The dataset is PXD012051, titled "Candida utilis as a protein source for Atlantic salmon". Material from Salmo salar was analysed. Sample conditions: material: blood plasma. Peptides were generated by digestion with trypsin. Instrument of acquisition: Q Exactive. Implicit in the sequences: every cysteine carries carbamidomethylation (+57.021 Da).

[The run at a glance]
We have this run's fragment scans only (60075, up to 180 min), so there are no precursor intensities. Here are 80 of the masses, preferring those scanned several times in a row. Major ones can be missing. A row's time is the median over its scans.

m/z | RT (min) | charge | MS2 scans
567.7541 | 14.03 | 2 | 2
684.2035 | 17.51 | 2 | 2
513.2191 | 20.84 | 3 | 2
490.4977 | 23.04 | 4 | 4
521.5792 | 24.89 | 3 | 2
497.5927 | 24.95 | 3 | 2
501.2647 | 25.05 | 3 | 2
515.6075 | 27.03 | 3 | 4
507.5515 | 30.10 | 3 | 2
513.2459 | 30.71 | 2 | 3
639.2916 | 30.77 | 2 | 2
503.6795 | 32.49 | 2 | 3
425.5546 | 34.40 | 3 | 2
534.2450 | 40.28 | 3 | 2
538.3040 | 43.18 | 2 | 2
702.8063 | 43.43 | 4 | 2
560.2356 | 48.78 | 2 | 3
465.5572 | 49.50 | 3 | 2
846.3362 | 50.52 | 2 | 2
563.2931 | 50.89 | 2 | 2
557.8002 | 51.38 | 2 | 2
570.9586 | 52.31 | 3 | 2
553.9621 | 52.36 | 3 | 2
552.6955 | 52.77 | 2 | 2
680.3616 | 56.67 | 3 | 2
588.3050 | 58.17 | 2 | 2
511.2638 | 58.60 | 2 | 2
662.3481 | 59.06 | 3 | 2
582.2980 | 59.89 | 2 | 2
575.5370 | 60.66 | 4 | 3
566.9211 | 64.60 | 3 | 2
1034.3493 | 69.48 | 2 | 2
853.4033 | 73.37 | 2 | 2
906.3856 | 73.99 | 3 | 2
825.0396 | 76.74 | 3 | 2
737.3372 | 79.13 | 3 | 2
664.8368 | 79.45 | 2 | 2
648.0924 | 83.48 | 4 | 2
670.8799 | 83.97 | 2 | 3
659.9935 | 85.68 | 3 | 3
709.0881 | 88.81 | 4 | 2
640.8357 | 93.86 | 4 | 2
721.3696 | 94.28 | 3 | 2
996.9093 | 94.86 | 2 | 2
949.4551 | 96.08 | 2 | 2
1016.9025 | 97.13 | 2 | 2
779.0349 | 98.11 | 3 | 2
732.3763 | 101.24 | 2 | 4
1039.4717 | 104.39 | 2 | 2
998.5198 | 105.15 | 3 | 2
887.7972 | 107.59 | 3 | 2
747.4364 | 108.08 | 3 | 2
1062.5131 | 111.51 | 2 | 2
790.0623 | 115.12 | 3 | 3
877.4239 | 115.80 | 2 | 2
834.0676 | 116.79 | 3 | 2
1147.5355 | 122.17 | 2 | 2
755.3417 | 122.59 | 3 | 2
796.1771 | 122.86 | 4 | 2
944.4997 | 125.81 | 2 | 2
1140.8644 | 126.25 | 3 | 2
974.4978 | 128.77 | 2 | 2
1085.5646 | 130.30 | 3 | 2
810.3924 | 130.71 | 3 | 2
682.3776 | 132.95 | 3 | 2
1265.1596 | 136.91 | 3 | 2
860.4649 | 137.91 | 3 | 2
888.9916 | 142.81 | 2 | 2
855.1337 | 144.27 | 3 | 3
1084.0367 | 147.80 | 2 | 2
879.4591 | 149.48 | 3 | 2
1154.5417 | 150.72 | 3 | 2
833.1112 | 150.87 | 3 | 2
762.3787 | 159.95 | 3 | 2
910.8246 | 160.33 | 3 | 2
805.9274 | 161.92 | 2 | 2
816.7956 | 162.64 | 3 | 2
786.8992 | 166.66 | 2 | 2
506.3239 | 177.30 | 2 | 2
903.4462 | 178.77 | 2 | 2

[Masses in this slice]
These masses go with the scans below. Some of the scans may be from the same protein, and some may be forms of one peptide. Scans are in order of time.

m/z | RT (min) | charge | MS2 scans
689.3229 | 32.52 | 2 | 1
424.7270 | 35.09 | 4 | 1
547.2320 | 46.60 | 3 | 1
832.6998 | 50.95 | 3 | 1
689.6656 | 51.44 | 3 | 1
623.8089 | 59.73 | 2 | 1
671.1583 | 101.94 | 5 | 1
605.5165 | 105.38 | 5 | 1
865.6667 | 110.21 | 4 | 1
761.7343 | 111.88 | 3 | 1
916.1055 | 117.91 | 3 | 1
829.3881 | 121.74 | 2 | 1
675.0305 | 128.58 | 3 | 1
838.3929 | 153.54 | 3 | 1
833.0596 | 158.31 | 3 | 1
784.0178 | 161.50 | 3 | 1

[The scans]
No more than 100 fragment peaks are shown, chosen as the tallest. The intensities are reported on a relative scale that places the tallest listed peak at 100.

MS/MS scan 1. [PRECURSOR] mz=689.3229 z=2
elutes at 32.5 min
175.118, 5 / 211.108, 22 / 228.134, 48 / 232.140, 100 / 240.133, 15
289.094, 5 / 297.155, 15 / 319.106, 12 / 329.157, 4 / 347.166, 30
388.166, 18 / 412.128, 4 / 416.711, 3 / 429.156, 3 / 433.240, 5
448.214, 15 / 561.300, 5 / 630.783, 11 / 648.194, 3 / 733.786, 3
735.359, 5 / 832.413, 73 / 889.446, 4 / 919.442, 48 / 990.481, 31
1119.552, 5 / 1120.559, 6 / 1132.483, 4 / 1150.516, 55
Top candidate: VQCLWCLGDAR
Confidence: likely
Source protein: WD repeat-containing protein 26 (LOC106584119, A0A1S3PA40), if the peptide is right
Fragment annotation:
1150.516	y9
228.134	b2
990.481	y8
211.108	b2-NH3
388.166	b3
630.783	y10-H2O 2+
175.118	y1
1132.483	b9

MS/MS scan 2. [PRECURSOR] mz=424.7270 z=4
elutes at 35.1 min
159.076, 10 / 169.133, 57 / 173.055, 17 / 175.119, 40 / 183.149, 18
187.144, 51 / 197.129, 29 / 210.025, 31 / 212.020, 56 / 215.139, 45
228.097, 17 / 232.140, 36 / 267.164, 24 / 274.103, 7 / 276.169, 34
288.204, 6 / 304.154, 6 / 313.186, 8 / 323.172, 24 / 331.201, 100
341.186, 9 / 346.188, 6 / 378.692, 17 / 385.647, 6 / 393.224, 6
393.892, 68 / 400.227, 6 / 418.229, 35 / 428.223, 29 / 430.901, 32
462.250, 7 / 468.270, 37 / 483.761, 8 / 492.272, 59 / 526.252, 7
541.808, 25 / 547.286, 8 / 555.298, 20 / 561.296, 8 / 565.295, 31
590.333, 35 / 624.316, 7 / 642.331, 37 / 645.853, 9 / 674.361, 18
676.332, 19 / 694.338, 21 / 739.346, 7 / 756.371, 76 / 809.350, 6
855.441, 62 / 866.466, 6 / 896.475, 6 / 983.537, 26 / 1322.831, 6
Top candidate: DGTLEPVKVNSSHVGR with an M+1 precursor
Confidence: confident
Source protein: protein-glutamine gamma-glutamyltransferase (F13A, C0H9Z9)
Fragment annotation:
756.371	y7
393.892	y11 3+
855.441	y8
492.272	y9 2+
169.133	internal PV-CO
187.144	internal TL-CO
215.139	internal TL
175.119	y1
468.270	y4
642.331	y6
232.140	y2
590.333	y11 2+
197.129	internal PV
428.223	y8 2+
983.537	y9
541.808	y10 2+
694.338	b7-H2O
555.298	y5
173.055	b2
378.692	y7 2+
159.076	internal GT
645.853	y12-H2O 2+
483.761	y9-NH3 2+
624.316	y6-H2O
739.346	y7-NH3
274.103	b3

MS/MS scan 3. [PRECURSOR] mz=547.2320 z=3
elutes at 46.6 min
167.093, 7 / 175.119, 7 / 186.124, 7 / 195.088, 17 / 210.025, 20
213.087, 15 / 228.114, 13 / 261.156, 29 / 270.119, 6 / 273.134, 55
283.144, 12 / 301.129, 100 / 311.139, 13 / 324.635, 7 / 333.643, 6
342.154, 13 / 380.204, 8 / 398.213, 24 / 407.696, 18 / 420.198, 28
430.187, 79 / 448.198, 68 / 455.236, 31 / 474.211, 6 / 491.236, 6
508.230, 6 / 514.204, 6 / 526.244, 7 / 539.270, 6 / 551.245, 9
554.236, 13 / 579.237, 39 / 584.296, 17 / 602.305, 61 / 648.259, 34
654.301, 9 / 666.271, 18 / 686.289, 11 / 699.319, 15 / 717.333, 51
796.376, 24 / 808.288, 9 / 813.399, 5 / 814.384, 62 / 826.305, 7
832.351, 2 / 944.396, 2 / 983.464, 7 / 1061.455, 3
Top candidate: HYFMSCPN(deam)FGHGGK
Confidence: confident
Source protein: Hemopexin (hpxb, A0A1S3MVQ2)
Fragment annotation:
301.129	b2
430.187	b3-H2O
448.198	b3
814.384	y8
602.305	y6
273.134	a2
717.333	y7
579.237	b4
648.259	b5-H2O
455.236	y5
261.156	y3
398.213	y4
407.696	y8 2+
666.271	b5
195.088	internal GH
213.087	internal PN(deam)
554.236	internal PN(deam)FGH
311.139	internal YF
342.154	internal FGH
283.144	internal YF-CO
808.288	b6-H2O
551.245	a4
380.204	y4-H2O
826.305	b6
167.093	internal GH-CO
324.635	b5-H2O 2+
186.124	y2-H2O
1061.455	y10

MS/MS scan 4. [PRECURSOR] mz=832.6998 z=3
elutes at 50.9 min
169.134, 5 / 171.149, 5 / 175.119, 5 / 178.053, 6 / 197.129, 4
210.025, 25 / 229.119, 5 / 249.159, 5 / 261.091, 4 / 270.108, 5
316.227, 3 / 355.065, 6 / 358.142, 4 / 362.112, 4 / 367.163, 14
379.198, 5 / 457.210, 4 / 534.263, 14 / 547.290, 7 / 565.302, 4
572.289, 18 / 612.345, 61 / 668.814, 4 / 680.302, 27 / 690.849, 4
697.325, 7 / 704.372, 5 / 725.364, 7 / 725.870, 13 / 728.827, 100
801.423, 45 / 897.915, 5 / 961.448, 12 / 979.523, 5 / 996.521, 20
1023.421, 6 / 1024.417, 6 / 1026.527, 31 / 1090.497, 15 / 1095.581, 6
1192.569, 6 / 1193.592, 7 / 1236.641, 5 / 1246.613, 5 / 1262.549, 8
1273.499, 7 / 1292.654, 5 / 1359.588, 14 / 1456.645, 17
Top candidate: SCNNPPPSSVPPGDECPGLGSNTR
Confidence: probable
Source protein: Properdin-like (LOC106572045, A0A1S3MDI6)
Fragment annotation:
728.827	y14 2+
801.423	y8
680.302	y13 2+
1456.645	y14
1090.497	y10
1359.588	y13
367.163	internal PPGD
534.263	y5
961.448	y9
1262.549	y12
1024.417	b10-NH3 isotope
1023.421	b10-NH3
175.119	y1
379.198	internal PPPS
270.108	internal PGD
704.372	y7
169.134	internal VP-CO
565.302	internal PPPSSV
197.129	internal VP
362.112	b3

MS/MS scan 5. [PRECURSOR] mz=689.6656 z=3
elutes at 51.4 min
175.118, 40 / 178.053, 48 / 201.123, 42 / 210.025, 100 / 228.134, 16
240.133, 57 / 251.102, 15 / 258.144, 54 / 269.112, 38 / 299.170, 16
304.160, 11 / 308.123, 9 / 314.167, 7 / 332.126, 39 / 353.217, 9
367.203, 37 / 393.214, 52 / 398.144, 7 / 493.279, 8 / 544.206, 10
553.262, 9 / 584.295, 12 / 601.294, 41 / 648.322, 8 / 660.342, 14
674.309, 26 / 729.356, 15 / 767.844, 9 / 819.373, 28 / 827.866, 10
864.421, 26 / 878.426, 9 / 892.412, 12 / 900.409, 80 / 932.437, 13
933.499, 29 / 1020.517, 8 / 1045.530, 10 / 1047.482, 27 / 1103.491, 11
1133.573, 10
Top candidate: RDITDQYKFPEGSPEER
Confidence: confident
Source protein: protein-glutamine gamma-glutamyltransferase (F13A, C0H9Z9)
Fragment annotation:
900.409	y8
601.294	b5
175.118	y1
367.203	b3-H2O
1047.482	y9
674.309	y6
864.421	a7
729.356	b6
892.412	b7
584.295	b9 2+
304.160	y2
1020.517	b8

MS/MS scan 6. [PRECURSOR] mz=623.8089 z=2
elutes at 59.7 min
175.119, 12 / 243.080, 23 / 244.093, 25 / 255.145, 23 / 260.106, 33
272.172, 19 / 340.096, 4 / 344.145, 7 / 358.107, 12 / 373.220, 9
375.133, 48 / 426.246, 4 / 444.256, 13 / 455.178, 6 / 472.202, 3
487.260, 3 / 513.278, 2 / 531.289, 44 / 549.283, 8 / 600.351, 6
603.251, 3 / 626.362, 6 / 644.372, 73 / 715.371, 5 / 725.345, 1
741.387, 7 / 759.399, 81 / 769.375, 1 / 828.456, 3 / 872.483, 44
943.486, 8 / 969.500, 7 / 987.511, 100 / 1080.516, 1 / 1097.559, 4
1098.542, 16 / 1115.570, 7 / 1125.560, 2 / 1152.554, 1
Top candidate: MQDIDLSATPR
Confidence: confident
Source protein: Hemopexin (hpxb, A0A1S3MVQ2)
Fragment annotation:
987.511	y9
759.399	y7
644.372	y6
375.133	b3
531.289	y5
872.483	y8
260.106	b2
244.093	internal QD
243.080	b2-NH3
255.145	y2-NH3
272.172	y2
1098.542	y10-NH3
444.256	y4
358.107	b3-NH3
175.119	y1
373.220	y3
549.283	y10-H2O 2+
969.500	y9-H2O
1115.570	y10
741.387	y7-H2O
344.145	internal DID
626.362	y6-H2O
426.246	y4-H2O
1097.559	y10-H2O
472.202	internal QDID
513.278	y5-H2O

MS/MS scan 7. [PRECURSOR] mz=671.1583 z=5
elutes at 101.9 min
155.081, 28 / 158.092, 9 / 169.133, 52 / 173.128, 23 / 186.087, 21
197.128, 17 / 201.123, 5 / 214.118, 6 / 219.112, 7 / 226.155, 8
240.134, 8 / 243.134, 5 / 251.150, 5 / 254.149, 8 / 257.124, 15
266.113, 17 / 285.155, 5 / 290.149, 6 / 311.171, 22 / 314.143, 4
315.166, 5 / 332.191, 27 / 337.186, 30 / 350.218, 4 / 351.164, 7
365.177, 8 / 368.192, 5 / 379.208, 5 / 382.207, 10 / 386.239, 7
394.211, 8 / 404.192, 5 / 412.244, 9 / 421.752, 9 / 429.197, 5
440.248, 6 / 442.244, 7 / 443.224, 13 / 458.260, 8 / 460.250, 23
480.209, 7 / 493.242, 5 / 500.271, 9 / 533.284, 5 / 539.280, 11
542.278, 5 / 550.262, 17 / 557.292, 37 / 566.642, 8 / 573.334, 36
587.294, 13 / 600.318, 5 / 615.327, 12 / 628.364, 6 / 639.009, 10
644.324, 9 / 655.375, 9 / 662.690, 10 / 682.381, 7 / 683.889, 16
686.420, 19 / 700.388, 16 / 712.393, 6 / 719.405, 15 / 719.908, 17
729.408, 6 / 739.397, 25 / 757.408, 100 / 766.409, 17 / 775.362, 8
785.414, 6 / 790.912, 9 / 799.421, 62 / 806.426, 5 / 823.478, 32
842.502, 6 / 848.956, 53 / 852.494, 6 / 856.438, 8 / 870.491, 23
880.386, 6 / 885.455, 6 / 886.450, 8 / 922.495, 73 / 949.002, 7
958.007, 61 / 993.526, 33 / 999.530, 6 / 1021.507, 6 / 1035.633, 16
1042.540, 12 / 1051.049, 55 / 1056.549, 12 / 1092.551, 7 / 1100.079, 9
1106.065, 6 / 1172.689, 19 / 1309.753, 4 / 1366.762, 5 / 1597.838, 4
Top candidate: SLKEELGIEGPVNAAFVCAGHHIVHIIQGQK
Confidence: confident
Source protein: Hemopexin (hpxb, A0A1S3MVQ2)
Fragment annotation:
757.408	b7
922.495	y16 2+
799.421	y14 2+
958.007	y17 2+
848.956	y15 2+
169.133	internal PV-CO
573.334	y5
993.526	y18 2+
823.478	y7
155.081	internal GP
332.191	y3
739.397	b7-H2O
460.250	y4
870.491	b8
173.128	a2
311.171	internal PVN
186.087	internal NA
686.420	y6
1172.689	y10
719.908	y13 2+ isotope
197.128	internal PV
1035.633	y9
683.889	y12 2+
700.388	b6
257.124	internal NAA
719.405	y13 2+
443.224	y4-NH3
615.327	y16 3+
1056.549	b10
662.690	y18 3+
639.009	y17 3+
382.207	internal PVNA
500.271	b9 2+
1100.079	y20 2+
790.912	y14-NH3 2+
158.092	internal NA-CO
655.375	y11 2+
412.244	y7 2+
254.149	internal GPV
458.260	b4
219.112	internal AF
682.381	b6-H2O
442.244	y4-H2O
842.502	a8
440.248	b4-H2O
999.530	b9
290.149	internal AAF
729.408	a7
214.118	internal VN
368.192	internal GPVN
1366.762	y12
285.155	internal VNA
379.208	b7 2+
429.197	internal EELG
600.318	internal PVNAAF
243.134	internal EL
404.192	internal NAAF
315.166	y3-NH3
201.123	b2
251.150	internal HI
533.284	y14 3+
350.218	internal HIV
1597.838	y14
314.143	internal QGQ
1309.753	y11

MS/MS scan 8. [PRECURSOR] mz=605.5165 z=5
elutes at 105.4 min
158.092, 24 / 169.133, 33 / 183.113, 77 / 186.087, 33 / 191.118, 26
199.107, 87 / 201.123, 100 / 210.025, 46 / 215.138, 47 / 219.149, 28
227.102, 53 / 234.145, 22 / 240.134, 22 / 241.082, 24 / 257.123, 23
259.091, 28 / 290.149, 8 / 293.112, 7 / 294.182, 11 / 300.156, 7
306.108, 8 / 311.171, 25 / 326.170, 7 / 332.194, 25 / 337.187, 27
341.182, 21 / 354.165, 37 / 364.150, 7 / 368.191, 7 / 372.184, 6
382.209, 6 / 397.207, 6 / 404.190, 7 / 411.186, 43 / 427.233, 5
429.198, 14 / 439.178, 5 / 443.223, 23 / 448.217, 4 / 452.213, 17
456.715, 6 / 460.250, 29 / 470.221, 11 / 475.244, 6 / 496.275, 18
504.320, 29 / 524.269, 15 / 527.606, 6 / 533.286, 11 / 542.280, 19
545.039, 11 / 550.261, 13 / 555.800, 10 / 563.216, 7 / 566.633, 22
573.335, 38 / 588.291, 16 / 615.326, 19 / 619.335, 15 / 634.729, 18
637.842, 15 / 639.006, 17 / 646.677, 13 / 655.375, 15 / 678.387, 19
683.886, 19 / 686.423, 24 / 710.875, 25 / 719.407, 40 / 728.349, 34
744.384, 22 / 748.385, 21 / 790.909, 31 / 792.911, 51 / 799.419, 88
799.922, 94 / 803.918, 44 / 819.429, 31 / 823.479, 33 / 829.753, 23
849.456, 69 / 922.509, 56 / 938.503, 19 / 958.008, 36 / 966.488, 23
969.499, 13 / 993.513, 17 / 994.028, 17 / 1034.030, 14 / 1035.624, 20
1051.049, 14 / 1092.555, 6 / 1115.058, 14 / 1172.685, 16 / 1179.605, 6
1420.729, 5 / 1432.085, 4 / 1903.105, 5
Compared with scan 7, this peptide measures about 328.21 Da lighter. Shared peaks include that scan's y12 2+, y13 2+, y14 2+, y14 3+, y16 3+, y17 2+, y17 3+ and y18 2+. Shifted by that mass: that scan's b6 to 372.184 (b3 here), b7 to 429.198 (b4 here), b8 to 542.280 (b5 here), b10 to 728.349 (b7 here).
Top candidate: EELGIEGPVNAAFVCAGHHIVHIIQGQK
Confidence: confident
Source protein: Hemopexin (hpxb, A0A1S3MVQ2)
Fragment annotation:
799.922	y14 2+ isotope
799.419	y14 2+
411.186	b4-H2O
719.407	y13 2+
573.335	y5
354.165	b3-H2O
958.008	y17 2+
728.349	b7
823.479	y7
790.909	y14-NH3 2+
460.250	y4
259.091	b2
332.194	y3
311.171	internal PVN
686.423	y6
241.082	b2-H2O
257.123	internal NAA
443.223	y4-NH3
1035.624	y9
542.280	b5
683.886	y12 2+
615.326	y16 3+
993.513	y18 2+
639.006	y17 3+
1172.685	y10
524.269	b5-H2O
655.375	y11 2+
429.198	b4
533.286	y14 3+
290.149	internal AAF
404.190	internal NAAF
300.156	internal ELG
368.191	internal GPVN
372.184	b3
382.209	internal PVNA
397.207	internal IEGP

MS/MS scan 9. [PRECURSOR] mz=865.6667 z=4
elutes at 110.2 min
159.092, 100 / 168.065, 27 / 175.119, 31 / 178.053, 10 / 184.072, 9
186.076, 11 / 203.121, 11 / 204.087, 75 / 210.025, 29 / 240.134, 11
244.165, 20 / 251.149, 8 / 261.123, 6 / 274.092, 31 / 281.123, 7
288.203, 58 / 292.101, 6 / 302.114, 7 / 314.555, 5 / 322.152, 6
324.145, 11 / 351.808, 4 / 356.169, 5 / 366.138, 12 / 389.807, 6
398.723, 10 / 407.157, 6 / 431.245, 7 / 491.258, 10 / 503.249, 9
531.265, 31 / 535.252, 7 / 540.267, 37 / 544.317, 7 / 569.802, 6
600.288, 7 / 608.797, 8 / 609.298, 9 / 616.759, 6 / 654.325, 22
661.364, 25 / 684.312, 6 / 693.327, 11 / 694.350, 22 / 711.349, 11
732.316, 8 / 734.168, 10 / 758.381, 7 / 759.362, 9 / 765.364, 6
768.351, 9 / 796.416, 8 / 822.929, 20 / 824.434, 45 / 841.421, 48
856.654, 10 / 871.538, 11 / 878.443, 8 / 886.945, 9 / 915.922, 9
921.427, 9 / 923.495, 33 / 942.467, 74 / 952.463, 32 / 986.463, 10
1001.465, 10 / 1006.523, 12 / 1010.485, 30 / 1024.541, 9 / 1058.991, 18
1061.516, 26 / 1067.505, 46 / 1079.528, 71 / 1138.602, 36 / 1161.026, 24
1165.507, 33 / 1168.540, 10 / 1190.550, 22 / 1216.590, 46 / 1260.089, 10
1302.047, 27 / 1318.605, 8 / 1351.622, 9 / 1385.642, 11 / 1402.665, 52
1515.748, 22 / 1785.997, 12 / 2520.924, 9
Top candidate: YPIEHGIVTNW(ox)DDMEKIWHHTFYNELR
Confidence: possible
Runners-up: YPIEHGIVTNWDDM(ox)EKIWHHTFYNELR (unlikely)
The site of the modification is ambiguous.
Source protein: Actin, cytoplasmic 1 (actb, O42161)
Fragment annotation (first sequence):
159.092	imm. W
942.467	y7
1079.528	y8
288.203	y2
1402.665	y10
841.421	y6
1216.590	y9
540.267	y8 2+
952.463	y14 2+
175.119	y1
531.265	y8-H2O 2+
1061.516	y8-H2O
694.350	y5
1515.748	y11
1058.991	y16-NH3 2+
1385.642	y10-NH3
693.327	y10-NH3 2+
324.145	internal WH
1001.465	y15-NH3 2+
986.463	y23 3+
1168.540	y17 2+
886.945	y13 2+
503.249	b4
609.298	y9 2+ isotope
608.797	y9 2+
758.381	y11 2+
600.288	y9-NH3 2+
407.157	internal YNE
261.123	b2

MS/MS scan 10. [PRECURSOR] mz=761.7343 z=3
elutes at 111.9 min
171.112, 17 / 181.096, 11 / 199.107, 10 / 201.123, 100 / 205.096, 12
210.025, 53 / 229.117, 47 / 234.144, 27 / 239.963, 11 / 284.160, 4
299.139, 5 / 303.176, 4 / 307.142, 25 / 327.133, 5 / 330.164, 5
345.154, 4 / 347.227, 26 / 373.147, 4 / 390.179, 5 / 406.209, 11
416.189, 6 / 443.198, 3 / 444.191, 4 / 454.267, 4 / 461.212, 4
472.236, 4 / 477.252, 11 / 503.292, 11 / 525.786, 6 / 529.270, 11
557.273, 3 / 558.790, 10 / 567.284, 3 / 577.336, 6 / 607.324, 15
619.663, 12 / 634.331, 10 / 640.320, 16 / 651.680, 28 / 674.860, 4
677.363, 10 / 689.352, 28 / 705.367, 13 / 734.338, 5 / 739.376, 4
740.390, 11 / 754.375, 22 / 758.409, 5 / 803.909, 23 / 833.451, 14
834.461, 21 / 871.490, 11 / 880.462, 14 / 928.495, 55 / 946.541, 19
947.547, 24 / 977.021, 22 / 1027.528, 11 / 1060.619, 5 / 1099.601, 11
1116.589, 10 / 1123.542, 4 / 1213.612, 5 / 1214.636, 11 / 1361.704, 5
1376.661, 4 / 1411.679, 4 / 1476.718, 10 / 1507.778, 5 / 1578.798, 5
Top candidate: not identified

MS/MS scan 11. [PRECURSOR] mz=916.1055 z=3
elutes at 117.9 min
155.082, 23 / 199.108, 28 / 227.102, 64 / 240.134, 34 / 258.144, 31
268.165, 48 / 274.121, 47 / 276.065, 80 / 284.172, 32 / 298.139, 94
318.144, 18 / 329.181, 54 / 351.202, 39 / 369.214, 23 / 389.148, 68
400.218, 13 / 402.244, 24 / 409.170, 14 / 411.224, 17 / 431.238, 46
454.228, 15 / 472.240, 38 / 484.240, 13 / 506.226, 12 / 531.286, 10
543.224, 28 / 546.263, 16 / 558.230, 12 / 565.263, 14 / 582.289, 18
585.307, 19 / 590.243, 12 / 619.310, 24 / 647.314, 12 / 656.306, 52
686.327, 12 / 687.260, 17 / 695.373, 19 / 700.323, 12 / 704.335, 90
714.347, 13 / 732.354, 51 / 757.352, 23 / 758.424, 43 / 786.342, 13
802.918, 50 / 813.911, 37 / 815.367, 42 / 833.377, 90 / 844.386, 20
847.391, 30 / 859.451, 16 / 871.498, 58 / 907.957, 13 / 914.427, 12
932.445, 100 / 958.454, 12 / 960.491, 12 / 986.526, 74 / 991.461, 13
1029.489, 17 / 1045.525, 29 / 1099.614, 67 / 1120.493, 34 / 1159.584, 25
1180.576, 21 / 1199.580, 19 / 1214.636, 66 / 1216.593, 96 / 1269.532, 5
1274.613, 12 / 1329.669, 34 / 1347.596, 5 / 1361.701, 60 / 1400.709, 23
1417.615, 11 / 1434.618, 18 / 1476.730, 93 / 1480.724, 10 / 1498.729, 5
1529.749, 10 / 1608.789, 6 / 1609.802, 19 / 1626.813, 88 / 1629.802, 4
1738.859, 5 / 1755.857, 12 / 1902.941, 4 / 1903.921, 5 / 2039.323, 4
Top candidate: ICDPGLTSFEPEALGNLVEGTDFHK
Confidence: confident
Source protein: calcium/calmodulin-dependent protein kinase (LOC100380644, A0ABM3F2G2)
Fragment annotation:
932.445	y8
1216.593	y11
298.139	internal PEA
704.335	y6
833.377	y7
1626.813	y15
276.065	internal CD
389.148	b3
227.102	internal EP
656.306	b6
268.165	internal PGL
274.121	b2
431.238	y3
815.367	y7-H2O
813.911	y15 2+
1329.669	y12
1120.493	b10
284.172	y2
1045.525	y9
199.108	internal EP-CO
543.224	b5
1159.584	y10
1400.709	y13
757.352	b7
155.082	internal PG
369.214	internal PGLT
844.386	b8
1199.580	y11-NH3
1609.802	y15-NH3
582.289	internal PEALGN
411.224	internal PEAL
546.263	y4
991.461	b9
647.314	y5
914.427	y8-H2O
1755.857	y16
686.327	y6-H2O
1417.615	b13
1529.749	y14
1608.789	y15-H2O
1902.941	y17
Probably co-isolated: DLKDFDLDINLEVAGR/2 at m/z 916.97, with y4 402.244, b4 472.240, y5 531.286, b5 619.310, y8 871.498, y9 986.526, y10 1099.614, y11 1214.636, y12 1361.701, y13 1476.730

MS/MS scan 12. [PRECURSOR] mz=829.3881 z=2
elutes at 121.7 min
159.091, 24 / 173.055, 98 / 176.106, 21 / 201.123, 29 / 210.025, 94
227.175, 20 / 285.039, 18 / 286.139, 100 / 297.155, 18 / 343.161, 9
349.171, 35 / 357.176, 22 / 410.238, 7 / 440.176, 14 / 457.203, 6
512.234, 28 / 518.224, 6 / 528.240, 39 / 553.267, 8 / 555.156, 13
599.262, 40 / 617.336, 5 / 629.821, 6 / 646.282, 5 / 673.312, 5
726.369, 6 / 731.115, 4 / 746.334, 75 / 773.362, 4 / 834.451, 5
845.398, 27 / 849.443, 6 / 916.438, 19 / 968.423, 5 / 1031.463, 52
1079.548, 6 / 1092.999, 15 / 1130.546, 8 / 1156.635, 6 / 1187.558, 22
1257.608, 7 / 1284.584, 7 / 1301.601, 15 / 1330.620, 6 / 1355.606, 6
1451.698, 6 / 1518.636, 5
Top candidate: (carb)-ELANGVDAVFSYSDK
Confidence: probable
Source protein: Hemopexin (hpxb, A0A1S3MVQ2)
Fragment annotation:
286.139	b2
173.055	b1
746.334	y6
1031.463	y9
599.262	y5
528.240	b5
349.171	y3
512.234	y4
845.398	y7
1187.558	y11
357.176	b3
916.438	y8
1301.601	y12
343.161	internal GVDA
1355.606	y13-NH3

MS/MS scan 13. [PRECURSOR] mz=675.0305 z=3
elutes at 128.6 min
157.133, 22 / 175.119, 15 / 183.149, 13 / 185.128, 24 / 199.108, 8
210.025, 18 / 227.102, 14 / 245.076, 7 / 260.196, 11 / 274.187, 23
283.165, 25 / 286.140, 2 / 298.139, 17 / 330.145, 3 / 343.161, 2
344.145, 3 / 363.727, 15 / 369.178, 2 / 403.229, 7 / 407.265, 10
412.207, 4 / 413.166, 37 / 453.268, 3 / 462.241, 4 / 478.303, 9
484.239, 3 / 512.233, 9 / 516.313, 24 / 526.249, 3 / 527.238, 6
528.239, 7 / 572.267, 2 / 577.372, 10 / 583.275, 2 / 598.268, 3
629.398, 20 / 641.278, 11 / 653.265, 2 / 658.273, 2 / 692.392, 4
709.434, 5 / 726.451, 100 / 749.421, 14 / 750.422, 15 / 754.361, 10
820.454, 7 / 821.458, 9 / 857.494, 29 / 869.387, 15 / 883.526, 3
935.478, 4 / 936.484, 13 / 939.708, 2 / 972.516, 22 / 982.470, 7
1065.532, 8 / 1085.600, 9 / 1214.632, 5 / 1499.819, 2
Top candidate: AILPEADVELDMPLIEVR
Confidence: confident
Source protein: protein-glutamine gamma-glutamyltransferase (F13A, C0H9Z9)
Fragment annotation:
726.451	y6
413.166	internal PEAD
857.494	y7
516.313	y4
185.128	b2
274.187	y2
972.516	y8
157.133	a2
629.398	y5
298.139	internal PEA
363.727	y6 2+
175.119	y1
227.102	internal PE
641.278	internal PEADVE
1085.600	y9
512.233	internal PEADV
199.108	internal PE-CO
403.229	y3
1214.632	y10
453.268	internal ILPE
344.145	internal DVE
286.140	internal ADV

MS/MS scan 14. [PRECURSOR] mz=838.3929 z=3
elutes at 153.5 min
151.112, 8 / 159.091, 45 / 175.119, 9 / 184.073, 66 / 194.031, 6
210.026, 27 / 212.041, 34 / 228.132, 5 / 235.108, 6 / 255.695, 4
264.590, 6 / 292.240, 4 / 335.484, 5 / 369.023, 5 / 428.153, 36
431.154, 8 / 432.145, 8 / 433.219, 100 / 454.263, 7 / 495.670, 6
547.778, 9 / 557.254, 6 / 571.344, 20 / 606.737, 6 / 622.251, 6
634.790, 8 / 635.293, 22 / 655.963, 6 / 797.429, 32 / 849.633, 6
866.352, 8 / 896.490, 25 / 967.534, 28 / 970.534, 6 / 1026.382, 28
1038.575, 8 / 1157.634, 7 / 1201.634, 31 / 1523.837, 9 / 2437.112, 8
Top candidate: M(ox)PVCYAQCWVYAAVFNTFLR with an M+1 precursor
Confidence: probable
Source protein: protein-glutamine gamma-glutamyltransferase (F13A, C0H9Z9)
Fragment annotation:
159.091	imm. W
797.429	y6
1201.634	y10
1026.382	b8
967.534	y8
896.490	y7
175.119	y1
1038.575	y9
866.352	b7

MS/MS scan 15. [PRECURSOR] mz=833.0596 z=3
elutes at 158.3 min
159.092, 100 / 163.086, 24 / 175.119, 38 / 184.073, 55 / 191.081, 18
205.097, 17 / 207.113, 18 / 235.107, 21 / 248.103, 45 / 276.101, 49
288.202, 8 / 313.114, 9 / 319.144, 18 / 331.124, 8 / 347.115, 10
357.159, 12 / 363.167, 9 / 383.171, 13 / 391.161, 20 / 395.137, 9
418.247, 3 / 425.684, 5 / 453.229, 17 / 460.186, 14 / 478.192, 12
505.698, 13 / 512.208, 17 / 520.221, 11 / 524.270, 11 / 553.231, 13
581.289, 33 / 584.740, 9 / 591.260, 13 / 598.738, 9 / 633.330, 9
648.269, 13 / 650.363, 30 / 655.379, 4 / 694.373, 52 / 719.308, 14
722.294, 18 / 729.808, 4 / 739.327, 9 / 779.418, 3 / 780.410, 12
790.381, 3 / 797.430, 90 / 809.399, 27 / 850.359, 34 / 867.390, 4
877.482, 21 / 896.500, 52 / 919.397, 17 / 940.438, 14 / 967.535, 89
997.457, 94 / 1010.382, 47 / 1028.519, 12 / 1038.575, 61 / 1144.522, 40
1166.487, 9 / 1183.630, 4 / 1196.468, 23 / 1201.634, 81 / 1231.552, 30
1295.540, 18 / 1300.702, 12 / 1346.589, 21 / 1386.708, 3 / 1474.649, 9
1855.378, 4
Top candidate: MPVCYAQCWVYAAVFNTFLR with an M+1 precursor
Confidence: confident
Source protein: protein-glutamine gamma-glutamyltransferase (F13A, C0H9Z9)
Fragment annotation:
159.092	imm. W
797.430	y6
967.535	y8
1201.634	y10
1038.575	y9
896.500	y7
1010.382	b8
175.119	y1
850.359	b7
650.363	y5
1196.468	b9
235.107	internal YA
1295.540	b10
207.113	internal YA-CO
722.294	b6
591.260	internal PVCYA
357.159	internal PVC
780.410	y6-NH3
1300.702	y11
520.221	internal PVCY
347.115	internal CW
363.167	internal YAQ
395.137	internal CYA
633.330	y5-NH3
288.202	y2
1183.630	y10-H2O
779.418	y6-H2O
418.247	y3-NH3

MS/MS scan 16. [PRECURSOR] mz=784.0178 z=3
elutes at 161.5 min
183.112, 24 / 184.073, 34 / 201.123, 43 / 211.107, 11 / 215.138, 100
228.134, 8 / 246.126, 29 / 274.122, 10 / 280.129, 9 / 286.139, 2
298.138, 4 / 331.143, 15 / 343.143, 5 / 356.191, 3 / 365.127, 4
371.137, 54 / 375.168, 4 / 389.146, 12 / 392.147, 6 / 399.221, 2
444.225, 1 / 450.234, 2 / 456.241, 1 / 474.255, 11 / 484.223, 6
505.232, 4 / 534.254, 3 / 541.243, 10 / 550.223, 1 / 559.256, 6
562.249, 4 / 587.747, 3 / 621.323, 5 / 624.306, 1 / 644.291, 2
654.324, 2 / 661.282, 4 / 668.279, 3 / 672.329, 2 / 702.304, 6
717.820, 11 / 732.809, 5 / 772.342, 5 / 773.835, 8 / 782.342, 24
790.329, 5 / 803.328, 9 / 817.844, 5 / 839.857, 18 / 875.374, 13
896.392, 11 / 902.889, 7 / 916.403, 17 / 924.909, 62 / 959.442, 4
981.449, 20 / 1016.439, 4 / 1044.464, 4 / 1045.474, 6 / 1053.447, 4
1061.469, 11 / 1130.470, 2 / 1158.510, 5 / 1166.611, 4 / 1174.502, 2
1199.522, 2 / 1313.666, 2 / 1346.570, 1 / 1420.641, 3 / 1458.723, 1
Top candidate: no peptide assigned

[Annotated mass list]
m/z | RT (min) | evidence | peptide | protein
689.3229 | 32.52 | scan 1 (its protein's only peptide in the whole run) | VQCLWCLGDAR (uncertain) | WD repeat-containing protein 26 (A0A1S3PA40), if the peptide is right (rests on one peptide)
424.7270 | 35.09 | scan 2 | DGTLEPVKVNSSHVGR with an M+1 precursor | F13A
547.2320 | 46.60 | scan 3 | HYFMSCPN(deam)FGHGGK | hpxb
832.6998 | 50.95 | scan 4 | SCNNPPPSSVPPGDECPGLGSNTR | Properdin-like (A0A1S3MDI6)
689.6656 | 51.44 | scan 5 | RDITDQYKFPEGSPEER | F13A
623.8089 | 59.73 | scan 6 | MQDIDLSATPR | hpxb
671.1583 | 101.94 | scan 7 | SLKEELGIEGPVNAAFVCAGHHIVHIIQGQK | hpxb
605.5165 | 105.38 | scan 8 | EELGIEGPVNAAFVCAGHHIVHIIQGQK | hpxb
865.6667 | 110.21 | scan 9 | YPIEHGIVTNW(ox)DDMEKIWHHTFYNELR (site uncertain) | actb
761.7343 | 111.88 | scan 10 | no label | -
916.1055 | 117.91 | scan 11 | ICDPGLTSFEPEALGNLVEGTDFHK | calcium/calmodulin-dependent protein kinase (A0ABM3F2G2)
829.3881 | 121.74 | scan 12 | (carb)-ELANGVDAVFSYSDK | hpxb
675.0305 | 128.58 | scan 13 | AILPEADVELDMPLIEVR | F13A
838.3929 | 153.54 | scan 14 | M(ox)PVCYAQCWVYAAVFNTFLR with an M+1 precursor | F13A
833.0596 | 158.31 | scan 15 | MPVCYAQCWVYAAVFNTFLR with an M+1 precursor | F13A
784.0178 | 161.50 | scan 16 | no label | -

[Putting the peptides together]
- Scans 2, 5, 13, 14 and 15: 4 peptides of protein-glutamine gamma-glutamyltransferase (F13A, C0H9Z9). These scans cover residues 315-334, 456-471, 484-500 and 516-533 of its 732 residues.
- Scans 3, 6, 7, 8 and 12: 5 peptides of Hemopexin (hpxb, A0A1S3MVQ2). These scans cover residues 235-248, 297-311 and 338-379 of its 440 residues.